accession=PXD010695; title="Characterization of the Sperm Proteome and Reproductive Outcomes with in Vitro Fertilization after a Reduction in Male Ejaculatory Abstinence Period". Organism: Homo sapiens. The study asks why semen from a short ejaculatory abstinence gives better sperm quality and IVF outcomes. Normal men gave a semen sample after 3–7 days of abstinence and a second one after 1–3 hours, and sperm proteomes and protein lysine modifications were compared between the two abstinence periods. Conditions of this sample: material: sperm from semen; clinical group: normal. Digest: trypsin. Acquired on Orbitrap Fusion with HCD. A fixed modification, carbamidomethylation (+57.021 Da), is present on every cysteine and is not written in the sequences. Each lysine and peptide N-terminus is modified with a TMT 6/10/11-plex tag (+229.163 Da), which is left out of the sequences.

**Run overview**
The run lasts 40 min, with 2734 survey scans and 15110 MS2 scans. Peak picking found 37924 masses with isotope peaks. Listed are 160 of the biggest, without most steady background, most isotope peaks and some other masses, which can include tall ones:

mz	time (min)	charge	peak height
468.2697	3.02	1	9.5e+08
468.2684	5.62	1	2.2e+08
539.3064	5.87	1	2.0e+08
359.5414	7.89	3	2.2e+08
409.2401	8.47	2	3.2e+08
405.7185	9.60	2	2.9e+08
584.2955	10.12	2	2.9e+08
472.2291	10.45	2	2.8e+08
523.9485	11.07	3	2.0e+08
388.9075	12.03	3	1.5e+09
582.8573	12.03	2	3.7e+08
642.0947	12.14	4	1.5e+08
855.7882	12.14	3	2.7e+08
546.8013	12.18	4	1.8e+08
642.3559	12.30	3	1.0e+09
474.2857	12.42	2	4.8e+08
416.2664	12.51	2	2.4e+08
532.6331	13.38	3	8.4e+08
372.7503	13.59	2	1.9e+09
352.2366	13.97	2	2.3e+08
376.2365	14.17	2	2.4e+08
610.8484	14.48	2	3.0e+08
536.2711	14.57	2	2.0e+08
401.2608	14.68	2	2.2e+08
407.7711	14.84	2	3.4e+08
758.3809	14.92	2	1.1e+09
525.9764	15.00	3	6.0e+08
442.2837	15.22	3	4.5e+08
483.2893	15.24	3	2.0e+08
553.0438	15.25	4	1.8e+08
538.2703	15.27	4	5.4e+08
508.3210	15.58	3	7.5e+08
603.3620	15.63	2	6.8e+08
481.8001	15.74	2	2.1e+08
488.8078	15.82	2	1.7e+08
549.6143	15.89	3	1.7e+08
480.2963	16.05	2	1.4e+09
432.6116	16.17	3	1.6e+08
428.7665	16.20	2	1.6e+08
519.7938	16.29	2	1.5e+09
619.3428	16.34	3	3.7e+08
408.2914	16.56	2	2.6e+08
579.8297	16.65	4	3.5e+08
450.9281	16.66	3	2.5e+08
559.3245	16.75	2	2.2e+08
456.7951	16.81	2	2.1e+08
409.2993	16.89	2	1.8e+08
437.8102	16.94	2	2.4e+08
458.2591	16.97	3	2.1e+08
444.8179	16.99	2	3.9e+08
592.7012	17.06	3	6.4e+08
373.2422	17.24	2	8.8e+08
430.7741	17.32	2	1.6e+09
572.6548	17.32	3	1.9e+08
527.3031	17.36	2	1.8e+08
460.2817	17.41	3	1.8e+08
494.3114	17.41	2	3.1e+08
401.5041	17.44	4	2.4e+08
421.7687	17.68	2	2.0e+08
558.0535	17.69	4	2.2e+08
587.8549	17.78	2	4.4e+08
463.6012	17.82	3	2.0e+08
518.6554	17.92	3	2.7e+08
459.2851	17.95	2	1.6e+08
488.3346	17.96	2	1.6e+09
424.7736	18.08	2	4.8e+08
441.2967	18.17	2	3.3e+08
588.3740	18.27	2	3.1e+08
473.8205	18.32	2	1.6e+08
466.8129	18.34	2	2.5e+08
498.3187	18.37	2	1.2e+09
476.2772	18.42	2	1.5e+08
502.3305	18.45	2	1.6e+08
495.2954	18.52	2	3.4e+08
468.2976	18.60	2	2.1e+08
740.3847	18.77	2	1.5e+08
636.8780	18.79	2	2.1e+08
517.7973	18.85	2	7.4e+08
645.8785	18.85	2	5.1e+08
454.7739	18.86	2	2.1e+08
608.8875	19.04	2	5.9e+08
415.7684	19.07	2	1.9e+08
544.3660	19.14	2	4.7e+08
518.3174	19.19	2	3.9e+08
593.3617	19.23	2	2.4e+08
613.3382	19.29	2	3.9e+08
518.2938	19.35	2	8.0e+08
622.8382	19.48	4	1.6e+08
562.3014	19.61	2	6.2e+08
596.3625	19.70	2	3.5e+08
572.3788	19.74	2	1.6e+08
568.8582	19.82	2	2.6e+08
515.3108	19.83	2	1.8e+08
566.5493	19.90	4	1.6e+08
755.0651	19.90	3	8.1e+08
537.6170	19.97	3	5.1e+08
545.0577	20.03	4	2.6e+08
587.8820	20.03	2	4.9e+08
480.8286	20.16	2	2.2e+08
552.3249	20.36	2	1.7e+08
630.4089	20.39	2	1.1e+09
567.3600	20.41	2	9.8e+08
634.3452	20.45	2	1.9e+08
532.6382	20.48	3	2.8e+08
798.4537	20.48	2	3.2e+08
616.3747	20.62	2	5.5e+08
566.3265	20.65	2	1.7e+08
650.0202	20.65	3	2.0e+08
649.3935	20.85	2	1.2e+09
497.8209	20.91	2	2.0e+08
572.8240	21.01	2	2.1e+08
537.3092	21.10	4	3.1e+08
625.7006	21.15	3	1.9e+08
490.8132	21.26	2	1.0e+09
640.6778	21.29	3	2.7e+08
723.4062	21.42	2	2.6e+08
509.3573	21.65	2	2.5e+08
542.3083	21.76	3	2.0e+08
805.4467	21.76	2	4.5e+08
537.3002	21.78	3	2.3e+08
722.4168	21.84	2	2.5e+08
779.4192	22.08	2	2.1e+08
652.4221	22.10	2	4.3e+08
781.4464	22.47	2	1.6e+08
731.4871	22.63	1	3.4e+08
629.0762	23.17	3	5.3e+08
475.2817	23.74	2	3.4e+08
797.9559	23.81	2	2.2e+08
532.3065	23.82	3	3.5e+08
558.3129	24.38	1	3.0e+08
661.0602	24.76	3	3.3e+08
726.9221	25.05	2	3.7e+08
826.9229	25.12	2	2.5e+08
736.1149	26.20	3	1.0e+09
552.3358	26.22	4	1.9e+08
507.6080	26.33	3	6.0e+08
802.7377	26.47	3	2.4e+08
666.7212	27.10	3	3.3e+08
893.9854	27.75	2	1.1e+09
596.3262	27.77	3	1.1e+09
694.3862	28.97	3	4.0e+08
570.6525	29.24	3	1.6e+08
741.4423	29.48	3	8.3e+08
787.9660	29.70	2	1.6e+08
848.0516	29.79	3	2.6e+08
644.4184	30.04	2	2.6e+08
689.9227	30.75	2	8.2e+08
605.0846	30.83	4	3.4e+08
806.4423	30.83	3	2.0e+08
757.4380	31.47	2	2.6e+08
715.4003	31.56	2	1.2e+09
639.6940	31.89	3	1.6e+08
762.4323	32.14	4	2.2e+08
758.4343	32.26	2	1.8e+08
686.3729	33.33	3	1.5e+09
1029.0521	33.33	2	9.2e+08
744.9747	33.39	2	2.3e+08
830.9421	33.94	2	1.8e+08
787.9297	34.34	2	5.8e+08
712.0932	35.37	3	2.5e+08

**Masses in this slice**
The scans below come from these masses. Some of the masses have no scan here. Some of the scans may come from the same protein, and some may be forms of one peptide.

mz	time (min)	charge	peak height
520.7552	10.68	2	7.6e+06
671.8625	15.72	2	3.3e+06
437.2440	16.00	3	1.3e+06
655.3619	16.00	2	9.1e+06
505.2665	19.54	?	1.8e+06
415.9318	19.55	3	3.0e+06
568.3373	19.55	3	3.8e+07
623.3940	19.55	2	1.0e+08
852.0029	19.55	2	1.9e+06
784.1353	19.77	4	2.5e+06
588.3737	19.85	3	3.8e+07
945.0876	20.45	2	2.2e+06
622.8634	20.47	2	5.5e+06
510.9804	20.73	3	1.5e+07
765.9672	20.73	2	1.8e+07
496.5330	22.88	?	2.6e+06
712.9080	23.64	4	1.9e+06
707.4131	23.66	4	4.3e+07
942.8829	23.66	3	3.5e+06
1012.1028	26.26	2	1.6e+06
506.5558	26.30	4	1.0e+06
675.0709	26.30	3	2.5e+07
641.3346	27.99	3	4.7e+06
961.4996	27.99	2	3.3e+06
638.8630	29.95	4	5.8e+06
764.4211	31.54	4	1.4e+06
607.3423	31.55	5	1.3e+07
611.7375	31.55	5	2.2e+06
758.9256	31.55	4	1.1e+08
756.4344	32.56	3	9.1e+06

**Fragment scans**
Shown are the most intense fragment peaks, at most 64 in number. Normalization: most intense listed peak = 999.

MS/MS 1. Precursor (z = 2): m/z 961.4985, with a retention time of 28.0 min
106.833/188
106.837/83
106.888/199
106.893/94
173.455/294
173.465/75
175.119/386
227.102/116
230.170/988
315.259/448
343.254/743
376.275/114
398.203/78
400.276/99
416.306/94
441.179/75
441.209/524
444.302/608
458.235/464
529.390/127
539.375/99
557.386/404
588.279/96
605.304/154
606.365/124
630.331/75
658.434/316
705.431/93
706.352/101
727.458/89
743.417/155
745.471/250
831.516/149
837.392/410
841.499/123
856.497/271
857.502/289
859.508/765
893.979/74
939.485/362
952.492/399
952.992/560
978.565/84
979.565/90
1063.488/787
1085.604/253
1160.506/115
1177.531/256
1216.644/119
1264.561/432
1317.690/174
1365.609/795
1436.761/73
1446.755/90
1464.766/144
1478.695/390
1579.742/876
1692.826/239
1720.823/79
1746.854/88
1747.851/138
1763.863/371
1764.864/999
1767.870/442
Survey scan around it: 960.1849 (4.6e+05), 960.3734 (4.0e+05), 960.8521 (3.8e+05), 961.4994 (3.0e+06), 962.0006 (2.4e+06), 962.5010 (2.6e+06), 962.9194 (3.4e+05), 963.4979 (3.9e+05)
Ranking:
  LTITSNPEMTFPGER [99%]
From: Protein unc-45 homolog A (UNC45A, Q9H3U1)
Peak assignments:
* 175.12 = y1
* 458.24 = y4
* 605.30 = y5
* 706.35 = y6
* 837.39 = y7
* 1063.49 = y9
* 1177.53 = y10
* 1264.56 = y11
* 1365.61 = y12
* 1478.70 = y13
* 1579.74 = y14
* 343.25 = b1
* 444.30 = b2
* 557.39 = b3
* 658.43 = b4
* 745.47 = b5
* 859.51 = b6
* 1085.60 = b8
* 1216.64 = b9
* 1317.69 = b10
* 1464.77 = b11
* 441.21 = y4-NH3
* 588.28 = y5-NH3
* 1160.51 = y10-NH3
* 539.38 = b3-H2O
* 727.46 = b5-H2O
* 841.50 = b6-H2O
* 1446.76 = b11-H2O
* 315.26 = a1
* 416.31 = a2
* 529.39 = a3
* 831.52 = a6
* 1436.76 = a11
* 952.49 = parent-H2O²⁺
* 952.99 = parent-NH3²⁺
* 227.10 = internal-PE
* 230.17 = tag ion

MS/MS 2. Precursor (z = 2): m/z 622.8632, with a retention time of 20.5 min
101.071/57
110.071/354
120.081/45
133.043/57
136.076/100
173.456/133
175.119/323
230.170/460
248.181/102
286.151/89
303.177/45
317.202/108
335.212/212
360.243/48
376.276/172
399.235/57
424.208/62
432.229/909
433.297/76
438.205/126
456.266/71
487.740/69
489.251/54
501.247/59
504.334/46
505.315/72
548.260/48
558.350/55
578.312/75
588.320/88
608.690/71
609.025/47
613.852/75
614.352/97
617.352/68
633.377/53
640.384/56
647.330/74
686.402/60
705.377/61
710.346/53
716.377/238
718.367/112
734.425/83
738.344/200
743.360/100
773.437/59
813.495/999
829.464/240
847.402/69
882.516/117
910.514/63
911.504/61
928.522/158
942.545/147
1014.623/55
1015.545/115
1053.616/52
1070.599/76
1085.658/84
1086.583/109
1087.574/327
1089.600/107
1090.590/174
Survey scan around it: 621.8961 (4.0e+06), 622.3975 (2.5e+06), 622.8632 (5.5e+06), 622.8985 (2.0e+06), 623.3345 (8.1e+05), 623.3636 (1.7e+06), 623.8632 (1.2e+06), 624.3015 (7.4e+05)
Ranking:
  SN(+0.98)GVQLLQR [99%]
From: Protein unc-45 homolog A (UNC45A, Q9H3U1)
Peak assignments:
* 175.12 = y1
* 303.18 = y2
* 813.50 = y7
* 928.52 = y8
* 317.20 = b1
* 432.23 = b2
* 489.25 = b3
* 588.32 = b4
* 716.38 = b5
* 829.46 = b6
* 942.55 = b7
* 1070.60 = b8
* 286.15 = y2-NH3
* 399.24 = y3-NH3
* 613.85 = parent-H2O²⁺
* 614.35 = parent-NH3²⁺
* 101.07 = immonium Q
* 230.17 = tag ion

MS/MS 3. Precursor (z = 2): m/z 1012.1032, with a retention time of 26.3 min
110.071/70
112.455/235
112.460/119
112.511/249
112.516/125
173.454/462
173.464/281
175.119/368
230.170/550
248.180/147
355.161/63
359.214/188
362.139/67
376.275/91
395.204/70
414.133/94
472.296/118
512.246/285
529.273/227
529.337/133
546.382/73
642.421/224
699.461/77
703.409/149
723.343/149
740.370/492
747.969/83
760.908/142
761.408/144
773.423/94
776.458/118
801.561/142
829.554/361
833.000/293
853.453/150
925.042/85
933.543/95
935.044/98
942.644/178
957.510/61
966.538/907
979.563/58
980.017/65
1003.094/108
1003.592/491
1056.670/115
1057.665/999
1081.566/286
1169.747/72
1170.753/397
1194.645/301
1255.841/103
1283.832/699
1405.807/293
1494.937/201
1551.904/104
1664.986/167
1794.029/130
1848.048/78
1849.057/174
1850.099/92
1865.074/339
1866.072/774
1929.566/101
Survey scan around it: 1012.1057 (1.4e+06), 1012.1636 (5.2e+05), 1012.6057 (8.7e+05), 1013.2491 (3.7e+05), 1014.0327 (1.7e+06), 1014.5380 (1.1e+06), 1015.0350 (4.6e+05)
Ranking:
  ELKIDIIPNPQER [99%]
From: Heat shock protein HSP 90-beta (HSP90AB1, P08238) (or a close relative)
Peak assignments:
* 175.12 = y1
* 529.27 = y4
* 740.37 = y6
* 853.45 = y7
* 966.54 = y8
* 1081.57 = y9
* 1194.65 = y10
* 1551.90 = y11
* 776.46 = y11²⁺
* 1664.99 = y12
* 833.00 = y12²⁺
* 359.21 = b1
* 472.30 = b2
* 829.55 = b3
* 942.64 = b4
* 1057.67 = b5
* 1170.75 = b6
* 1283.83 = b7
* 642.42 = b7²⁺
* 1494.94 = b9
* 747.97 = b9²⁺
* 925.04 = b12²⁺
* 512.25 = y4-NH3
* 723.34 = y6-NH3
* 801.56 = a3
* 1255.84 = a7
* 1003.09 = parent-H2O²⁺
* 1003.59 = parent-NH3²⁺
* 355.16 = internal-PQE
* 699.46 = internal-LKID
* 230.17 = tag ion

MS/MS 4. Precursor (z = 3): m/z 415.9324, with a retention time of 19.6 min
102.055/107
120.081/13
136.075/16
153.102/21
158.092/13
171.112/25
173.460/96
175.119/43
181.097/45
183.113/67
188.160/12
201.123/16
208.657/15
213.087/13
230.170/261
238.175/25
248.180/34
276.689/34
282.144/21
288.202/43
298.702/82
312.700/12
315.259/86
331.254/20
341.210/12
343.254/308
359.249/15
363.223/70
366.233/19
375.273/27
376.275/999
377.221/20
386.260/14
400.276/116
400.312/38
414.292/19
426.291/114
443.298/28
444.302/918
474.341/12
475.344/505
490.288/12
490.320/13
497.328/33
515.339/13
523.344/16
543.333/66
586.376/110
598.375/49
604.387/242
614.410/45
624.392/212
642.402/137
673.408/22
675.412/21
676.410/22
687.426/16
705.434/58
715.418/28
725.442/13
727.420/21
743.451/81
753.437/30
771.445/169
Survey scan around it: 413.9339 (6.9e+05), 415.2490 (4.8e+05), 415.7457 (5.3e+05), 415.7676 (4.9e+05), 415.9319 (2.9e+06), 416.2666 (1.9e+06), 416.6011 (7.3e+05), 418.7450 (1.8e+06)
Ranking:
  LTPTEVK [99%]
From: Proteasome subunit alpha type-2 (PSMA2, P25787)
Peak assignments:
* 376.28 = y1
* 475.34 = y2
* 238.18 = y2²⁺
* 604.39 = y3
* 705.43 = y4
* 343.25 = b1
* 444.30 = b2
* 642.40 = b4
* 771.45 = b5
* 359.25 = y1-NH3
* 586.38 = y3-H2O
* 687.43 = y4-H2O
* 426.29 = b2-H2O
* 523.34 = b3-H2O
* 624.39 = b4-H2O
* 753.44 = b5-H2O
* 315.26 = a1
* 614.41 = a4
* 743.45 = a5
* 102.06 = immonium E
* 230.17 = tag ion

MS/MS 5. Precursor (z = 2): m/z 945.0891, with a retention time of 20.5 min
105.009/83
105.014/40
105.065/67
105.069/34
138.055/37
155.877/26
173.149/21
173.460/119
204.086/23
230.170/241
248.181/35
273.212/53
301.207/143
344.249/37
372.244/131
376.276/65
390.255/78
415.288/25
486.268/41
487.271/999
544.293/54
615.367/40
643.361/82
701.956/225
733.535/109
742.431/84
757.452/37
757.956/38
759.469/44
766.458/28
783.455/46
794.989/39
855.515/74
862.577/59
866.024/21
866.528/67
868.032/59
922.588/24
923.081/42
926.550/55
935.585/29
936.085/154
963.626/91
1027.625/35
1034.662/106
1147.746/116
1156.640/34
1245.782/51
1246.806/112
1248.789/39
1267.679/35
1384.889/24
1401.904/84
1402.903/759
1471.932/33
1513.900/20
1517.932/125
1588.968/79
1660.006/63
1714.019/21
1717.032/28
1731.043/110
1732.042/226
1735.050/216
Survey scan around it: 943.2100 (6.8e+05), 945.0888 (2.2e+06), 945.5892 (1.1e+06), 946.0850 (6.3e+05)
Ranking:
  AAN(+0.98)GVVLATEKK [99%]
From: Proteasome subunit alpha type-2 (PSMA2, P25787)
Peak assignments:
* 376.28 = y1
* 733.54 = y2
* 862.58 = y3
* 963.63 = y4
* 1034.66 = y5
* 1147.75 = y6
* 1246.81 = y7
* 1402.90 = y9
* 701.96 = y9²⁺
* 1517.93 = y10
* 759.47 = y10²⁺
* 1588.97 = y11
* 794.99 = y11²⁺
* 301.21 = b1
* 372.24 = b2
* 487.27 = b3
* 544.29 = b4
* 643.36 = b5
* 742.43 = b6
* 855.52 = b7
* 926.55 = b8
* 1156.64 = b10
* 1513.90 = b11
* 757.45 = b11²⁺
* 1384.89 = y9-H2O
* 273.21 = a1
* 344.25 = a2
* 615.37 = a5
* 936.09 = parent-H2O²⁺
* 230.17 = tag ion
* 757.96 = b11²⁺+i

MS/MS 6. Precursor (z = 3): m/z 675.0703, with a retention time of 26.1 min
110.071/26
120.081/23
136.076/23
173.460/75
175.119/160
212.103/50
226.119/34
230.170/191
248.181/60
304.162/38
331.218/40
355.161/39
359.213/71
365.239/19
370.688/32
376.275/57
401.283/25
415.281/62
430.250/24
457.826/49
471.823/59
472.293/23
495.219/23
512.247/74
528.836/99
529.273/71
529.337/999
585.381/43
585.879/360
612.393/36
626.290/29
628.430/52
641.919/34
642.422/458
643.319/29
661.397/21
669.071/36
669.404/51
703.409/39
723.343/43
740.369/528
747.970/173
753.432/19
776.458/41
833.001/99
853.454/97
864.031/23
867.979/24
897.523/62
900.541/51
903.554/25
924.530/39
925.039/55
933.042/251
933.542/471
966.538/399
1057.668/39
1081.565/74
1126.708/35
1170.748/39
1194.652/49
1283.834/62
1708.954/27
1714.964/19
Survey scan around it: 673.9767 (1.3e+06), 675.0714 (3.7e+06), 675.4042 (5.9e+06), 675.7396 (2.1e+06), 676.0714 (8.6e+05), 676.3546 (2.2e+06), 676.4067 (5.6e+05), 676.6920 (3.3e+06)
The same neutral mass as scan 3, at another charge and at about the same time. The peaks in common include that scan's y4, y6, y7, y8, y9, y10, y11²⁺ and y12²⁺.
Ranking:
  ELKIDIIPNPQER [99%]
From: Heat shock protein HSP 90-beta (HSP90AB1, P08238) (or a close relative)
Peak assignments:
* 175.12 = y1
* 304.16 = y2
* 529.27 = y4
* 643.32 = y5
* 740.37 = y6
* 370.69 = y6²⁺
* 853.45 = y7
* 966.54 = y8
* 1081.57 = y9
* 1194.65 = y10
* 776.46 = y11²⁺
* 833.00 = y12²⁺
* 359.21 = b1
* 472.29 = b2
* 415.28 = b3²⁺
* 471.82 = b4²⁺
* 1057.67 = b5
* 529.34 = b5²⁺
* 1170.75 = b6
* 585.88 = b6²⁺
* 1283.83 = b7
* 642.42 = b7²⁺
* 747.97 = b9²⁺
* 925.04 = b12²⁺
* 512.25 = y4-NH3
* 626.29 = y5-NH3
* 723.34 = y6-NH3
* 331.22 = a1
* 669.07 = parent-H2O³⁺
* 212.10 = internal-PN
* 226.12 = internal-PQ
* 355.16 = internal-PQE
* 230.17 = tag ion
* 669.40 = parent-H2O³⁺+i

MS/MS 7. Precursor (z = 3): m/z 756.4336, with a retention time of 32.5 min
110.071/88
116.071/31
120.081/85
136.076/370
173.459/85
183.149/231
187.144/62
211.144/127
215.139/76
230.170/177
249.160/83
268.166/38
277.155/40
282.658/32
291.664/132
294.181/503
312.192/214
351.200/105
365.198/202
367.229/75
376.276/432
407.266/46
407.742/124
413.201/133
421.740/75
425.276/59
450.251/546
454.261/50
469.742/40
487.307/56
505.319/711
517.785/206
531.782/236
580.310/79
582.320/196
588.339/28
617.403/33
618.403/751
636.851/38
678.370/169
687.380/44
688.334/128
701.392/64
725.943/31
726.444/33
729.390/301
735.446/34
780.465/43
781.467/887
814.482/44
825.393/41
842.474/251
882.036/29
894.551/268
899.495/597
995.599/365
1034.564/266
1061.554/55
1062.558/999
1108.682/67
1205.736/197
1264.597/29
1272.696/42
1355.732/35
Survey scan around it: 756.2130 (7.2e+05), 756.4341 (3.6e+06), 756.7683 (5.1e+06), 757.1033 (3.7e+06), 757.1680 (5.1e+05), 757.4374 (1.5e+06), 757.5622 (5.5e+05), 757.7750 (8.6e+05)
Ranking:
  HSQFIGYPITLYLEK [60%]
  HSQFLGYPITLYLEK [40%]
From: Heat shock protein HSP 90-beta (HSP90AB1, P08238) (or a close relative)
Peak assignments (first sequence):
* 376.28 = y1
* 505.32 = y2
* 618.40 = y3
* 781.47 = y4
* 894.55 = y5
* 995.60 = y6
* 1108.68 = y7
* 1205.74 = y8
* 367.23 = b1
* 454.26 = b2
* 582.32 = b3
* 291.66 = b3²⁺
* 729.39 = b4
* 365.20 = b4²⁺
* 842.47 = b5
* 421.74 = b5²⁺
* 899.50 = b6
* 450.25 = b6²⁺
* 1062.56 = b7
* 531.78 = b7²⁺
* 580.31 = b8²⁺
* 1272.70 = b9
* 636.85 = b9²⁺
* 687.38 = b10²⁺
* 487.31 = y2-H2O
* 282.66 = b3-H2O²⁺
* 1355.73 = b10-H2O
* 678.37 = b10-H2O²⁺
* 701.39 = a4
* 814.48 = a5
* 1034.56 = a7
* 183.15 = internal-PI-CO
* 187.14 = internal-IT-CO
* 211.14 = internal-PI
* 215.14 = internal-IT
* 249.16 = internal-LY-CO
* 277.16 = internal-LY
* 294.18 = internal-PIT-H2O
* 312.19 = internal-PIT
* 425.28 = internal-PITL
* 588.34 = internal-PITLY
* 110.07 = immonium H
* 120.08 = immonium F
* 136.08 = immonium Y
* 230.17 = tag ion

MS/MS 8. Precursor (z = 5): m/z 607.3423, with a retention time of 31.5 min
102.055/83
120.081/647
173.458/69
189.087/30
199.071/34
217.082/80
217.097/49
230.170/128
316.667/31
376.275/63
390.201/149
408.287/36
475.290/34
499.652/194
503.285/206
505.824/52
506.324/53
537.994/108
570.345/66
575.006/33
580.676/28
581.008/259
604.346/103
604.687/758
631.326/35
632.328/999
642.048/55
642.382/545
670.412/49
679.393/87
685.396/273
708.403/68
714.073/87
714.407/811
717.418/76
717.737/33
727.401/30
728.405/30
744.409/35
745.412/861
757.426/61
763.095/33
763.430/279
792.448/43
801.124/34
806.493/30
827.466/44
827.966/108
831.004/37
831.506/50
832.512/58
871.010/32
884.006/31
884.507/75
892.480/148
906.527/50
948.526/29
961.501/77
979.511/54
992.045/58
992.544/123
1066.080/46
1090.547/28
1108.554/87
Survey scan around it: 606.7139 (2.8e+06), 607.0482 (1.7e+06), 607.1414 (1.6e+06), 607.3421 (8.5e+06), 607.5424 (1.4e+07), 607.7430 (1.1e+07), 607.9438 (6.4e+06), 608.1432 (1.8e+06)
Ranking:
  CLELFSELAEDKENYKK [99%]
From: Heat shock protein HSP 90-beta (HSP90AB1, P08238)
Peak assignments:
* 376.28 = y1
* 505.82 = y4²⁺
* 570.35 = y5²⁺
* 499.65 = y6³⁺
* 806.49 = y7²⁺
* 537.99 = y7³⁺
* 871.01 = y8²⁺
* 581.01 = y8³⁺
* 906.53 = y9²⁺
* 604.69 = y9³⁺
* 642.38 = y10³⁺
* 685.40 = y11³⁺
* 714.41 = y12³⁺
* 763.43 = y13³⁺
* 801.12 = y14³⁺
* 390.20 = b1
* 503.29 = b2
* 632.33 = b3
* 745.41 = b4
* 892.48 = b5
* 979.51 = b6
* 1108.55 = b7
* 727.40 = b4-H2O
* 961.50 = b6-H2O
* 1090.55 = b7-H2O
* 475.29 = a2
* 717.42 = a4
* 189.09 = internal-SE-CO
* 199.07 = internal-SE-H2O
* 217.08 = internal-SE
* 102.06 = immonium E
* 120.08 = immonium F
* 230.17 = tag ion
* 506.32 = y4²⁺+i

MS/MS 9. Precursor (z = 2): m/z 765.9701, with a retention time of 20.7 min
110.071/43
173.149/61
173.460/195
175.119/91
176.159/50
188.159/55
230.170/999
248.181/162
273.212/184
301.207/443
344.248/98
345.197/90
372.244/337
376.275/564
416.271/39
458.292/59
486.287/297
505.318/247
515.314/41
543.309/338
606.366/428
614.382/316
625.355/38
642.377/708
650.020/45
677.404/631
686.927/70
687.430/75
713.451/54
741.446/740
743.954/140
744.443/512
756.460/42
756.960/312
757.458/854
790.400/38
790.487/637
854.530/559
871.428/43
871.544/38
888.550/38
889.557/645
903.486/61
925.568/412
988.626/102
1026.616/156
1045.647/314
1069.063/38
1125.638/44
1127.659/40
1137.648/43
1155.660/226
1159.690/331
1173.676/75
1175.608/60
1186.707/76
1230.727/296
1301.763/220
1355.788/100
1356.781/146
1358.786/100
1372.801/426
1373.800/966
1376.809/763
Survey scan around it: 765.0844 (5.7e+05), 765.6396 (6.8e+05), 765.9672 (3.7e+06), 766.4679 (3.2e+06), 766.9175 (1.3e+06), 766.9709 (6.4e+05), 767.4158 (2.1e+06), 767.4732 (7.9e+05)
Against scan 5, this peptide measures about 358.24 Da lighter. Shared peaks include scan 5's b1, b2 and y1. Shifted by that mass: that scan's b11 to 1155.66 (b10 here), y10 to 1159.69 (y9 here), y11 to 1230.73 (y10 here).
Ranking:
  AANGVVLATEK [99%]
From: Proteasome subunit alpha type-2 (PSMA2, P25787)
Peak assignments:
* 376.28 = y1
* 505.32 = y2
* 606.37 = y3
* 677.40 = y4
* 790.49 = y5
* 889.56 = y6
* 988.63 = y7
* 1045.65 = y8
* 1159.69 = y9
* 1230.73 = y10
* 301.21 = b1
* 372.24 = b2
* 486.29 = b3
* 543.31 = b4
* 642.38 = b5
* 741.45 = b6
* 854.53 = b7
* 925.57 = b8
* 1026.62 = b9
* 1155.66 = b10
* 871.54 = y6-H2O
* 625.36 = b5-NH3
* 1137.65 = b10-H2O
* 273.21 = a1
* 344.25 = a2
* 458.29 = a3
* 515.31 = a4
* 614.38 = a5
* 713.45 = a6
* 1127.66 = a10
* 756.96 = parent-H2O²⁺
* 757.46 = parent-NH3²⁺
* 230.17 = tag ion

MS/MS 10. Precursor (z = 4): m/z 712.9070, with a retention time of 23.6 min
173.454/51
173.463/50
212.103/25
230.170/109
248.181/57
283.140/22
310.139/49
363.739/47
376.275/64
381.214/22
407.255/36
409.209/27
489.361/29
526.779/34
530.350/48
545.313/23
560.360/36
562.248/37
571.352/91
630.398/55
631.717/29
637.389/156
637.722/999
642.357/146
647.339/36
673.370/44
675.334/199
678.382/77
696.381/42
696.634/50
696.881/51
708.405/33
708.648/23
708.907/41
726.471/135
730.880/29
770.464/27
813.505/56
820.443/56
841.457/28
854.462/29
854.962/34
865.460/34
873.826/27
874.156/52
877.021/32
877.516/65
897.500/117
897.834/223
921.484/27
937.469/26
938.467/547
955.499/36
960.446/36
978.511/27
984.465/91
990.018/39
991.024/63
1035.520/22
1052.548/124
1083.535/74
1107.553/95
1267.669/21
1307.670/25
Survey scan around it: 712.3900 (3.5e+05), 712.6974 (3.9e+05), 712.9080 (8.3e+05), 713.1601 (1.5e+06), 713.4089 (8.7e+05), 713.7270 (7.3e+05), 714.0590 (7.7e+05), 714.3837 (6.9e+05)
Ranking:
  YESLTDPSKLDSGKELK + a sodium ion in place of a proton (+21.982 Da) (site open) [40%]
  none of these [60%]
From: Heat shock protein HSP 90-beta (HSP90AB1, P08238) (or a close relative), if the peptide is right
Peak assignments:
* 376.28 = y1
* 489.36 = y2
* 560.36 = y6²⁺
* 637.72 = y11³⁺
* 938.47 = b6
* 1035.52 = b7
* 865.46 = b11²⁺
* 708.41 = parent-H2O⁴⁺
* 708.65 = parent-NH3⁴⁺
* 230.17 = tag ion

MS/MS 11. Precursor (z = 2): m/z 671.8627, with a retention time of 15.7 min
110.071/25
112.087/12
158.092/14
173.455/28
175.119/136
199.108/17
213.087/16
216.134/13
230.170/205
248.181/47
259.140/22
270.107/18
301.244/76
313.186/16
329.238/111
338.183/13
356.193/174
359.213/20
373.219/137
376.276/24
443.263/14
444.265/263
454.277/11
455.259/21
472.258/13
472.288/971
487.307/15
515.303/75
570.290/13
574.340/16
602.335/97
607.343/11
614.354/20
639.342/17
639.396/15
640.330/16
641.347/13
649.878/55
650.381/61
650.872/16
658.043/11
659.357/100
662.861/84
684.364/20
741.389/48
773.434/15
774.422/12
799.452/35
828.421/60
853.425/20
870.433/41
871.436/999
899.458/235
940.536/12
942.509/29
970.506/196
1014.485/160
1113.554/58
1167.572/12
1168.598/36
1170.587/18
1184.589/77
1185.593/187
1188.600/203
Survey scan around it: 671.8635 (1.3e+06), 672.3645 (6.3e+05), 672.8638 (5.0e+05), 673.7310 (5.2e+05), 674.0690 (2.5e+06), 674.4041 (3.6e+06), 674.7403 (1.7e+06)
Ranking:
  VDASGPDVPTR [99%]
From: Glypican-2 (GPC2, Q8N158)
Peak assignments:
* 175.12 = y1
* 373.22 = y3
* 472.29 = y4
* 684.36 = y6
* 741.39 = y7
* 828.42 = y8
* 899.46 = y9
* 1014.49 = y10
* 329.24 = b1
* 444.27 = b2
* 515.30 = b3
* 602.34 = b4
* 659.36 = b5
* 871.44 = b7
* 970.51 = b8
* 1168.60 = b10
* 158.09 = y1-NH3
* 259.14 = y2-NH3
* 356.19 = y3-NH3
* 454.28 = y4-H2O
* 455.26 = y4-NH3
* 570.29 = y5-NH3
* 641.35 = b5-H2O
* 853.43 = b7-H2O
* 301.24 = a1
* 487.31 = a3
* 574.34 = a4
* 942.51 = a8
* 662.86 = parent-H2O²⁺
* 199.11 = internal-PT
* 213.09 = internal-PD
* 270.11 = internal-GPD
* 112.09 = immonium R-NH3
* 230.17 = tag ion

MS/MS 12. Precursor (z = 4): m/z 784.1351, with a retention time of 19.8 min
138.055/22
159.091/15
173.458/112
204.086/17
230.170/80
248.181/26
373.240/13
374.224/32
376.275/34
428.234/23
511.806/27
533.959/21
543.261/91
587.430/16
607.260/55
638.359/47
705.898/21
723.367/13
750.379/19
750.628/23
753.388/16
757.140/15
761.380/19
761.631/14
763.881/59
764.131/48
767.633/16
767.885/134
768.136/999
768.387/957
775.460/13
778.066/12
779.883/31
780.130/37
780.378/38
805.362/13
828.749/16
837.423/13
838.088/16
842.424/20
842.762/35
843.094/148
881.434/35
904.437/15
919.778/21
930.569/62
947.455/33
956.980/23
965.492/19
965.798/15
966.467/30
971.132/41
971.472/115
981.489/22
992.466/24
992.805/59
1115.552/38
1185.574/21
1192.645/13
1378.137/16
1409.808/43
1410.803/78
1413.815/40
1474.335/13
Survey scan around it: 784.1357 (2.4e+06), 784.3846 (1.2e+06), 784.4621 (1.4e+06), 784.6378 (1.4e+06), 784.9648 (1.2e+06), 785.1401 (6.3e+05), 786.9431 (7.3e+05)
Ranking:
  M(+15.99)DDPTVNWSNERYEECKEK [90%]
From: Eukaryotic peptide chain release factor GTP-binding subunit ERF3A (GSPT1, P15170)
Peak assignments:
* 376.28 = y1
* 511.81 = y4²⁺
* 533.96 = y8³⁺
* 965.49 = y11²⁺
* 1115.55 = y13²⁺
* 843.09 = y16³⁺
* 881.43 = y17³⁺
* 919.78 = y18³⁺
* 607.26 = b3
* 805.36 = b5
* 904.44 = b6
* 956.98 = y11-NH3²⁺
* 428.23 = b2-CH4SO
* 543.26 = b3-CH4SO
* 768.14 = parent-CH4SO⁴⁺
* 779.88 = parent-NH3⁴⁺
* 159.09 = immonium W
* 230.17 = tag ion
* 768.39 = parent-CH4SO⁴⁺+i
* 780.13 = parent-NH3⁴⁺+i
* 780.38 = parent-NH3⁴⁺+2i
Likely also present: KVEDMMK, charge 2, m/z 784.46; its peaks: y3 638.36, y4 753.39, b4 930.57, y6 981.49, b6 1192.65

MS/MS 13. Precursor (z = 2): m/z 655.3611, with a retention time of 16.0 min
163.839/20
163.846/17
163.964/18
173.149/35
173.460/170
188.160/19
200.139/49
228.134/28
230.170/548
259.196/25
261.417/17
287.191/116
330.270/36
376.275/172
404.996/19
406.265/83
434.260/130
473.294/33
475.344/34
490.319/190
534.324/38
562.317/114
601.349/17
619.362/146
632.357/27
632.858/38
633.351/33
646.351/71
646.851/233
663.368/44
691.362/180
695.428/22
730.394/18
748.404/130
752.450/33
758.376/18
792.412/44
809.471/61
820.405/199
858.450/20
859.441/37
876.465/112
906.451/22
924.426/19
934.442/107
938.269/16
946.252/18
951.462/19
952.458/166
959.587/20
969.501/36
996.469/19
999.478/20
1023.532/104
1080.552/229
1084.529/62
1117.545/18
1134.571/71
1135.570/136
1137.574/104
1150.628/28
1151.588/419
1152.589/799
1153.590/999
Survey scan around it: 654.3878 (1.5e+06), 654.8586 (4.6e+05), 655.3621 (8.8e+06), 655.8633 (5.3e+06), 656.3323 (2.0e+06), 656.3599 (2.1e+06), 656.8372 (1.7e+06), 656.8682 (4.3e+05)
Ranking:
  GFQEENK [99%]
From: Protein chibby homolog 2 (CBY2, Q8NA61)
Peak assignments:
* 376.28 = y1
* 490.32 = y2
* 619.36 = y3
* 748.40 = y4
* 876.47 = y5
* 1023.53 = y6
* 287.19 = b1
* 434.26 = b2
* 562.32 = b3
* 691.36 = b4
* 820.41 = b5
* 934.44 = b6
* 473.29 = y2-NH3
* 601.35 = y3-H2O
* 730.39 = y4-H2O
* 858.45 = y5-H2O
* 859.44 = y5-NH3
* 259.20 = a1
* 406.27 = a2
* 534.32 = a3
* 663.37 = a4
* 792.41 = a5
* 906.45 = a6
* 646.35 = parent-H2O²⁺
* 646.85 = parent-NH3²⁺
* 230.17 = tag ion

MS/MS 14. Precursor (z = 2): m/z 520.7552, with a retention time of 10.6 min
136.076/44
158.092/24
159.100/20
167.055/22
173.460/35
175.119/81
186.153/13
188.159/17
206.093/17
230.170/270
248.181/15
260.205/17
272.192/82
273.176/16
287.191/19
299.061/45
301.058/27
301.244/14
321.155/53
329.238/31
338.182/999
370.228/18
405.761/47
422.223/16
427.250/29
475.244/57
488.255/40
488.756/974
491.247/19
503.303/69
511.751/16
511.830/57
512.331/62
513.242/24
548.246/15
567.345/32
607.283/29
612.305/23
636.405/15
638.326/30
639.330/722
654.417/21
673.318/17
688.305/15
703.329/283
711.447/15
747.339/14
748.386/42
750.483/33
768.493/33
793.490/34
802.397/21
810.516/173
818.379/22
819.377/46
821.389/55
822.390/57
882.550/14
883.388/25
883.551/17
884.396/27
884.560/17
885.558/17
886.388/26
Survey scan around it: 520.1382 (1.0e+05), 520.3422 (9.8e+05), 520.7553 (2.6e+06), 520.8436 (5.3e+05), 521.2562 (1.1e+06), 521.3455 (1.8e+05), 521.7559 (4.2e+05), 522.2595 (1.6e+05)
Ranking:
  GM(+15.99)GPDYR [98%]
From: Proteasome subunit alpha type-2 (PSMA2, P25787)
Peak assignments:
* 175.12 = y1
* 338.18 = y2
* 607.28 = y5
* 287.19 = b1
* 491.25 = b3
* 703.33 = b5
* 158.09 = y1-NH3
* 321.16 = y2-NH3
* 370.23 = b2-CH4SO
* 427.25 = b3-CH4SO
* 639.33 = b5-CH4SO
* 802.40 = b6-CH4SO
* 488.76 = parent-CH4SO²⁺
* 511.75 = parent-H2O²⁺
* 136.08 = immonium Y
* 230.17 = tag ion

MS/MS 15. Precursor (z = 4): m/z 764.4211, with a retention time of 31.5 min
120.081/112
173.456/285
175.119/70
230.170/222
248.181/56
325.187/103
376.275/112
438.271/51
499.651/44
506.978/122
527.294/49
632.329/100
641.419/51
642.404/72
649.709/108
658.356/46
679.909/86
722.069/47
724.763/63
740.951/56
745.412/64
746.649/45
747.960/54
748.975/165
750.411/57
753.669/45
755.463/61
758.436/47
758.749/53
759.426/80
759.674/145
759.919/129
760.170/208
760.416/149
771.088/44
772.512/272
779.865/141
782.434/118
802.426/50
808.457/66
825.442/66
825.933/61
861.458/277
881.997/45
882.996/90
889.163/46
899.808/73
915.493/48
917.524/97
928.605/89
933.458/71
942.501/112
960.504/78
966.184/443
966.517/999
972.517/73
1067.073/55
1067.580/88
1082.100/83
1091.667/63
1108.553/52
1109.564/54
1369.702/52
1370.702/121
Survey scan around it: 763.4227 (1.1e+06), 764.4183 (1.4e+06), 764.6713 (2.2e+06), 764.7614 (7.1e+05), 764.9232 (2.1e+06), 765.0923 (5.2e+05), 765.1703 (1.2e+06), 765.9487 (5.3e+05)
Against scan 8, the neutral mass is about 21.98 Da heavier. Recurring here: that scan's b3, b4, b7, y1 and y6³⁺. Shifted by that mass, divided by the ion's charge: scan 8's y8²⁺ to 882.00, y9²⁺ to 917.52, y10³⁺ to 649.71, y14³⁺ to 808.46.
Ranking:
  CLELFSELAEDKENYKK, carrying a sodium ion in place of a proton (+21.982 Da) at an undetermined site [90%]
From: Heat shock protein HSP 90-beta (HSP90AB1, P08238)
Peak assignments:
* 376.28 = y1
* 748.98 = y6²⁺
* 499.65 = y6³⁺
* 882.00 = y8²⁺
* 917.52 = y9²⁺
* 649.71 = y10³⁺
* 1082.10 = y12²⁺
* 808.46 = y14³⁺
* 889.16 = y16³⁺
* 632.33 = b3
* 745.41 = b4
* 1108.55 = b7
* 759.92 = parent-H2O⁴⁺
* 760.17 = parent-NH3⁴⁺
* 120.08 = immonium F
* 230.17 = tag ion
* 760.42 = parent-NH3⁴⁺+i
* 1109.56 = b7+i

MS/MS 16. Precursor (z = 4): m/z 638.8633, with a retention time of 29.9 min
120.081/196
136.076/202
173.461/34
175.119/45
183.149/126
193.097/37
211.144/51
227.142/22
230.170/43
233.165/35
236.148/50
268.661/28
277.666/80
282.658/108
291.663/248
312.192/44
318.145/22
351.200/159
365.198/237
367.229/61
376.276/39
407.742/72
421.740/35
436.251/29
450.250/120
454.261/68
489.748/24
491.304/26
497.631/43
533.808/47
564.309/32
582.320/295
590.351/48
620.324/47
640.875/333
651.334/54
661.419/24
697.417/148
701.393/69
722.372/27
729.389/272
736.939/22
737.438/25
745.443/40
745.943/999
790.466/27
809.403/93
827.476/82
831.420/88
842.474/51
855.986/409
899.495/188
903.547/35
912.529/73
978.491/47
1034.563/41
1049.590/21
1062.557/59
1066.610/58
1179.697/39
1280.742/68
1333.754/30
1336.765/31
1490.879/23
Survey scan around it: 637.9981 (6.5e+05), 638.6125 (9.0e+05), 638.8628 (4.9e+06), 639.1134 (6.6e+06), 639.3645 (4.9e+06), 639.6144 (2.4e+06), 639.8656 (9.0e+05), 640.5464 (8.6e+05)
Ranking:
  HSQFIGYPITLYLEKER [60%]
  HSQFLGYPITLYLEKER [40%]
From: Heat shock protein HSP 90-beta (HSP90AB1, P08238) (or a close relative)
Peak assignments (first sequence):
* 175.12 = y1
* 661.42 = y3
* 790.47 = y4
* 903.55 = y5
* 1066.61 = y6
* 533.81 = y6²⁺
* 1179.70 = y7
* 590.35 = y7²⁺
* 1280.74 = y8
* 640.88 = y8²⁺
* 697.42 = y9²⁺
* 1490.88 = y10
* 745.94 = y10²⁺
* 497.63 = y10³⁺
* 827.48 = y11²⁺
* 855.99 = y12²⁺
* 912.53 = y13²⁺
* 367.23 = b1
* 454.26 = b2
* 582.32 = b3
* 291.66 = b3²⁺
* 729.39 = b4
* 365.20 = b4²⁺
* 842.47 = b5
* 421.74 = b5²⁺
* 899.50 = b6
* 450.25 = b6²⁺
* 1062.56 = b7
* 1049.59 = y6-NH3
* 736.94 = y10-H2O²⁺
* 436.25 = b2-H2O
* 564.31 = b3-H2O
* 282.66 = b3-H2O²⁺
* 701.39 = a4
* 1034.56 = a7
* 183.15 = internal-PI-CO
* 211.14 = internal-PI
* 312.19 = internal-PIT
* 318.15 = internal-GYP
* 120.08 = immonium F
* 136.08 = immonium Y
* 230.17 = tag ion
* 737.44 = y10-H2O²⁺+i

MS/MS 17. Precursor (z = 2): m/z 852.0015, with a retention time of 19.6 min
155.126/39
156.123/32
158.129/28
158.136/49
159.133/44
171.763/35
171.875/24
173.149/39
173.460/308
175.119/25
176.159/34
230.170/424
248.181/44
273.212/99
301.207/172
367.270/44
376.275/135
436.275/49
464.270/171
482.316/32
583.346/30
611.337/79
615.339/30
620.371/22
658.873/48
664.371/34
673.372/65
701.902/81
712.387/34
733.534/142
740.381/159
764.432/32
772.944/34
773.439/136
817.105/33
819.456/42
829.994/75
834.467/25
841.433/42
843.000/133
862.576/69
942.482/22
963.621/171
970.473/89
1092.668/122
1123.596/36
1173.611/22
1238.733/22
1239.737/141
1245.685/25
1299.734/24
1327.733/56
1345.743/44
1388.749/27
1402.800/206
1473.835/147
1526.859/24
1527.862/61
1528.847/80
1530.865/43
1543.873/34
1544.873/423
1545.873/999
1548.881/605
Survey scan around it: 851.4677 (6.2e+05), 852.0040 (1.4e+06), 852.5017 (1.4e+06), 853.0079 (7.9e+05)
Ranking:
  AYFETEKK [99%]
From: Eukaryotic peptide chain release factor GTP-binding subunit ERF3A (GSPT1, P15170)
Peak assignments:
* 376.28 = y1
* 733.53 = y2
* 862.58 = y3
* 963.62 = y4
* 482.32 = y4²⁺
* 1092.67 = y5
* 1239.74 = y6
* 620.37 = y6²⁺
* 1402.80 = y7
* 701.90 = y7²⁺
* 301.21 = b1
* 464.27 = b2
* 611.34 = b3
* 740.38 = b4
* 841.43 = b5
* 970.47 = b6
* 1327.73 = b7
* 664.37 = b7²⁺
* 273.21 = a1
* 436.28 = a2
* 583.35 = a3
* 712.39 = a4
* 942.48 = a6
* 1299.73 = a7
* 843.00 = parent-H2O²⁺
* 230.17 = tag ion

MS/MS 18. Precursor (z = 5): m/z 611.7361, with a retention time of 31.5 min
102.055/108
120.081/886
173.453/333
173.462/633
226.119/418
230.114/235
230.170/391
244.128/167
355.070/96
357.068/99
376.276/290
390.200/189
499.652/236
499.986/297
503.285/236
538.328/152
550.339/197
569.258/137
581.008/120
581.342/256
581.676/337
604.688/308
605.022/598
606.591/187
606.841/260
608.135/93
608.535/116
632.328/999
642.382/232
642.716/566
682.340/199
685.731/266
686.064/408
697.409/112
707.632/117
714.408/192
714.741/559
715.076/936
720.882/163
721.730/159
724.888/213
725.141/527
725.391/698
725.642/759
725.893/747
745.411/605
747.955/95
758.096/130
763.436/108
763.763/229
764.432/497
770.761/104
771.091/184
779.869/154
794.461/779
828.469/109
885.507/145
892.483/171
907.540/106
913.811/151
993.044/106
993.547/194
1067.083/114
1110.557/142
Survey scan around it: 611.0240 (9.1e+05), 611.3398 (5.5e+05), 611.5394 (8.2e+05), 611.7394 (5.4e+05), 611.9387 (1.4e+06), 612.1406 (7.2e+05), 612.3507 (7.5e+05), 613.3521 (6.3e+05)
Ranking: unidentified

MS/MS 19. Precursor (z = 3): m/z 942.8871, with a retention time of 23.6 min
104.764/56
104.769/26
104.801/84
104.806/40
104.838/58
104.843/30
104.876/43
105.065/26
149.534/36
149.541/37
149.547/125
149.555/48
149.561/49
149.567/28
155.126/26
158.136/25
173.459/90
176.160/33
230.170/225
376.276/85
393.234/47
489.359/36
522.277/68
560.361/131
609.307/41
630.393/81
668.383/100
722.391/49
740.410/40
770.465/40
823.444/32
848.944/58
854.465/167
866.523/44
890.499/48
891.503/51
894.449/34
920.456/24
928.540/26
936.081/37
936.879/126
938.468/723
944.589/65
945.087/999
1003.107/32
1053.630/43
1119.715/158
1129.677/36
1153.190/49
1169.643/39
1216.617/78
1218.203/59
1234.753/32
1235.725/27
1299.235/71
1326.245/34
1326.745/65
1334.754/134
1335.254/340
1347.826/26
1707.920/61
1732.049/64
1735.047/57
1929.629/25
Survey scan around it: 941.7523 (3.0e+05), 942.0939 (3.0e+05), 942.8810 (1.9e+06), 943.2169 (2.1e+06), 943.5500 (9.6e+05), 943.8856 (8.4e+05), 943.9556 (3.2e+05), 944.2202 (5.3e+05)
Ranking:
  YESLTDPSKLDSGKELK [90%]
From: Heat shock protein HSP 90-beta (HSP90AB1, P08238) (or a close relative)
Peak assignments:
* 376.28 = y1
* 489.36 = y2
* 1119.72 = y6
* 560.36 = y6²⁺
* 1234.75 = y7
* 1347.83 = y8
* 945.09 = y11²⁺
* 1153.19 = y15²⁺
* 393.23 = b1
* 522.28 = b2
* 609.31 = b3
* 722.39 = b4
* 823.44 = b5
* 938.47 = b6
* 740.41 = b9²⁺
* 1707.92 = b11
* 854.47 = b11²⁺
* 1169.64 = b15²⁺
* 936.08 = y11-H2O²⁺
* 920.46 = b6-H2O
* 936.88 = parent-H2O³⁺
* 770.47 = internal-PSKLD
* 230.17 = tag ion

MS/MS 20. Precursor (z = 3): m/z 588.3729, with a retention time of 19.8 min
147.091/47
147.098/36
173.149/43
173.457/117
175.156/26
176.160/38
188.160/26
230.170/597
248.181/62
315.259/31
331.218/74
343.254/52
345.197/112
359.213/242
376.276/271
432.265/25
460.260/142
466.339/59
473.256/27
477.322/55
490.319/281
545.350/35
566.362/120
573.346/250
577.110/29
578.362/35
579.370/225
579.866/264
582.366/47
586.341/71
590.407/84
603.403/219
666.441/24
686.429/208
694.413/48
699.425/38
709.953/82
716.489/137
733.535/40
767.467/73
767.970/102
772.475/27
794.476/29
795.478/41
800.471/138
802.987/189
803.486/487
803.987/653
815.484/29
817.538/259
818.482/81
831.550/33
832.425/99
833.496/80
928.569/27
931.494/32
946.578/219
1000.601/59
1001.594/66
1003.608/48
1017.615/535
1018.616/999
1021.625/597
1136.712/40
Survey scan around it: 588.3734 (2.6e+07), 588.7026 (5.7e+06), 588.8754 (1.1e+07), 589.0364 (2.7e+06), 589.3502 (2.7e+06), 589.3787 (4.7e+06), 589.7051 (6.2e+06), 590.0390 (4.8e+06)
Ranking:
  DSASLEVVKK [90%]
From: Protein chibby homolog 2 (CBY2, Q8NA61)
Peak assignments:
* 376.28 = y1
* 733.54 = y2
* 466.34 = y4²⁺
* 666.44 = y8²⁺
* 709.95 = y9²⁺
* 345.20 = b1
* 832.43 = b6
* 931.49 = b7
* 694.41 = b9²⁺
* 582.37 = parent-H2O³⁺
* 230.17 = tag ion

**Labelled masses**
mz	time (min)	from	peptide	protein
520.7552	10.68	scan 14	GM(+15.99)GPDYR	PSMA2
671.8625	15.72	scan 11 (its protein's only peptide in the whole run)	VDASGPDVPTR	GPC2 (rests on one peptide)
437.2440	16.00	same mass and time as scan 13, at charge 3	GFQEENK	CBY2
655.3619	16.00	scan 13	GFQEENK	CBY2
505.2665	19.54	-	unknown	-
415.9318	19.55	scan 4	LTPTEVK	PSMA2
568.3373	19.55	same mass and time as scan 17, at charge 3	AYFETEKK	GSPT1
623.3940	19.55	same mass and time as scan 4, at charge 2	LTPTEVK	PSMA2
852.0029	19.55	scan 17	AYFETEKK	GSPT1
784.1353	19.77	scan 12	M(+15.99)DDPTVNWSNERYEECKEK	GSPT1
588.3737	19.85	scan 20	DSASLEVVKK	CBY2
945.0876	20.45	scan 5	AAN(+0.98)GVVLATEKK	PSMA2
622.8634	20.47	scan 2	SN(+0.98)GVQLLQR	UNC45A
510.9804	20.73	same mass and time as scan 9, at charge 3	AANGVVLATEK	PSMA2
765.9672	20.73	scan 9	AANGVVLATEK	PSMA2
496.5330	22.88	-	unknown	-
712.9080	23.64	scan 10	YESLTDPSKLDSGKELK, carrying a sodium ion in place of a proton (+21.982 Da) at an undetermined site (only a guess)	HSP90AB1 (or a close relative), if the peptide is right
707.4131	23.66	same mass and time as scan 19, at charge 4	YESLTDPSKLDSGKELK	HSP90AB1 (or a close relative)
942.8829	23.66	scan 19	YESLTDPSKLDSGKELK	HSP90AB1 (or a close relative)
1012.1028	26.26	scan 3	ELKIDIIPNPQER	HSP90AB1 (or a close relative)
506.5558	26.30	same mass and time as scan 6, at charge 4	ELKIDIIPNPQER	HSP90AB1 (or a close relative)
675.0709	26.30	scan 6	ELKIDIIPNPQER	HSP90AB1 (or a close relative)
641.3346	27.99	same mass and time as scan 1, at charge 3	LTITSNPEMTFPGER	UNC45A
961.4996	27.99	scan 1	LTITSNPEMTFPGER	UNC45A
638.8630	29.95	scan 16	HSQFIGYPITLYLEKER (I or L uncertain)	HSP90AB1 (or a close relative)
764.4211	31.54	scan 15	CLELFSELAEDKENYKK with a sodium ion in place of a proton (+21.982 Da) (unlocalised)	HSP90AB1
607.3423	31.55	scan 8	CLELFSELAEDKENYKK	HSP90AB1
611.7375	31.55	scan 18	unknown	-
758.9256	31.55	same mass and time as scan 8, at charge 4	CLELFSELAEDKENYKK	HSP90AB1
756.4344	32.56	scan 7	HSQFIGYPITLYLEK (I or L uncertain)	HSP90AB1 (or a close relative)

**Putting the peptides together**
- Scans 1 and 2: 2 peptides of Protein unc-45 homolog A (UNC45A, Q9H3U1). These scans cover residues 194-202 and 715-729 of its 944 residues.
- Scans 3, 6, 7, 8, 15, 16 and 19: 5 peptides of Heat shock protein HSP 90-beta (HSP90AB1, P08238). These scans cover residues 56-82, 205-221 and 412-428 of its 724 residues. 4 of the peptides could also come from a close relative. Scan 10 may belong here too.
- Scans 4, 5, 9 and 14: 4 peptides of Proteasome subunit alpha type-2 (PSMA2, P25787). These scans cover residues 40-51, 78-84 and 221-227 of its 234 residues.
- Scans 12 and 17: 2 peptides of Eukaryotic peptide chain release factor GTP-binding subunit ERF3A (GSPT1, P15170). These scans cover residues 145-152 and 222-240 of its 499 residues.
- Scans 13 and 20: 2 peptides of Protein chibby homolog 2 (CBY2, Q8NA61). These scans cover residues 222-231 and 392-398 of its 448 residues.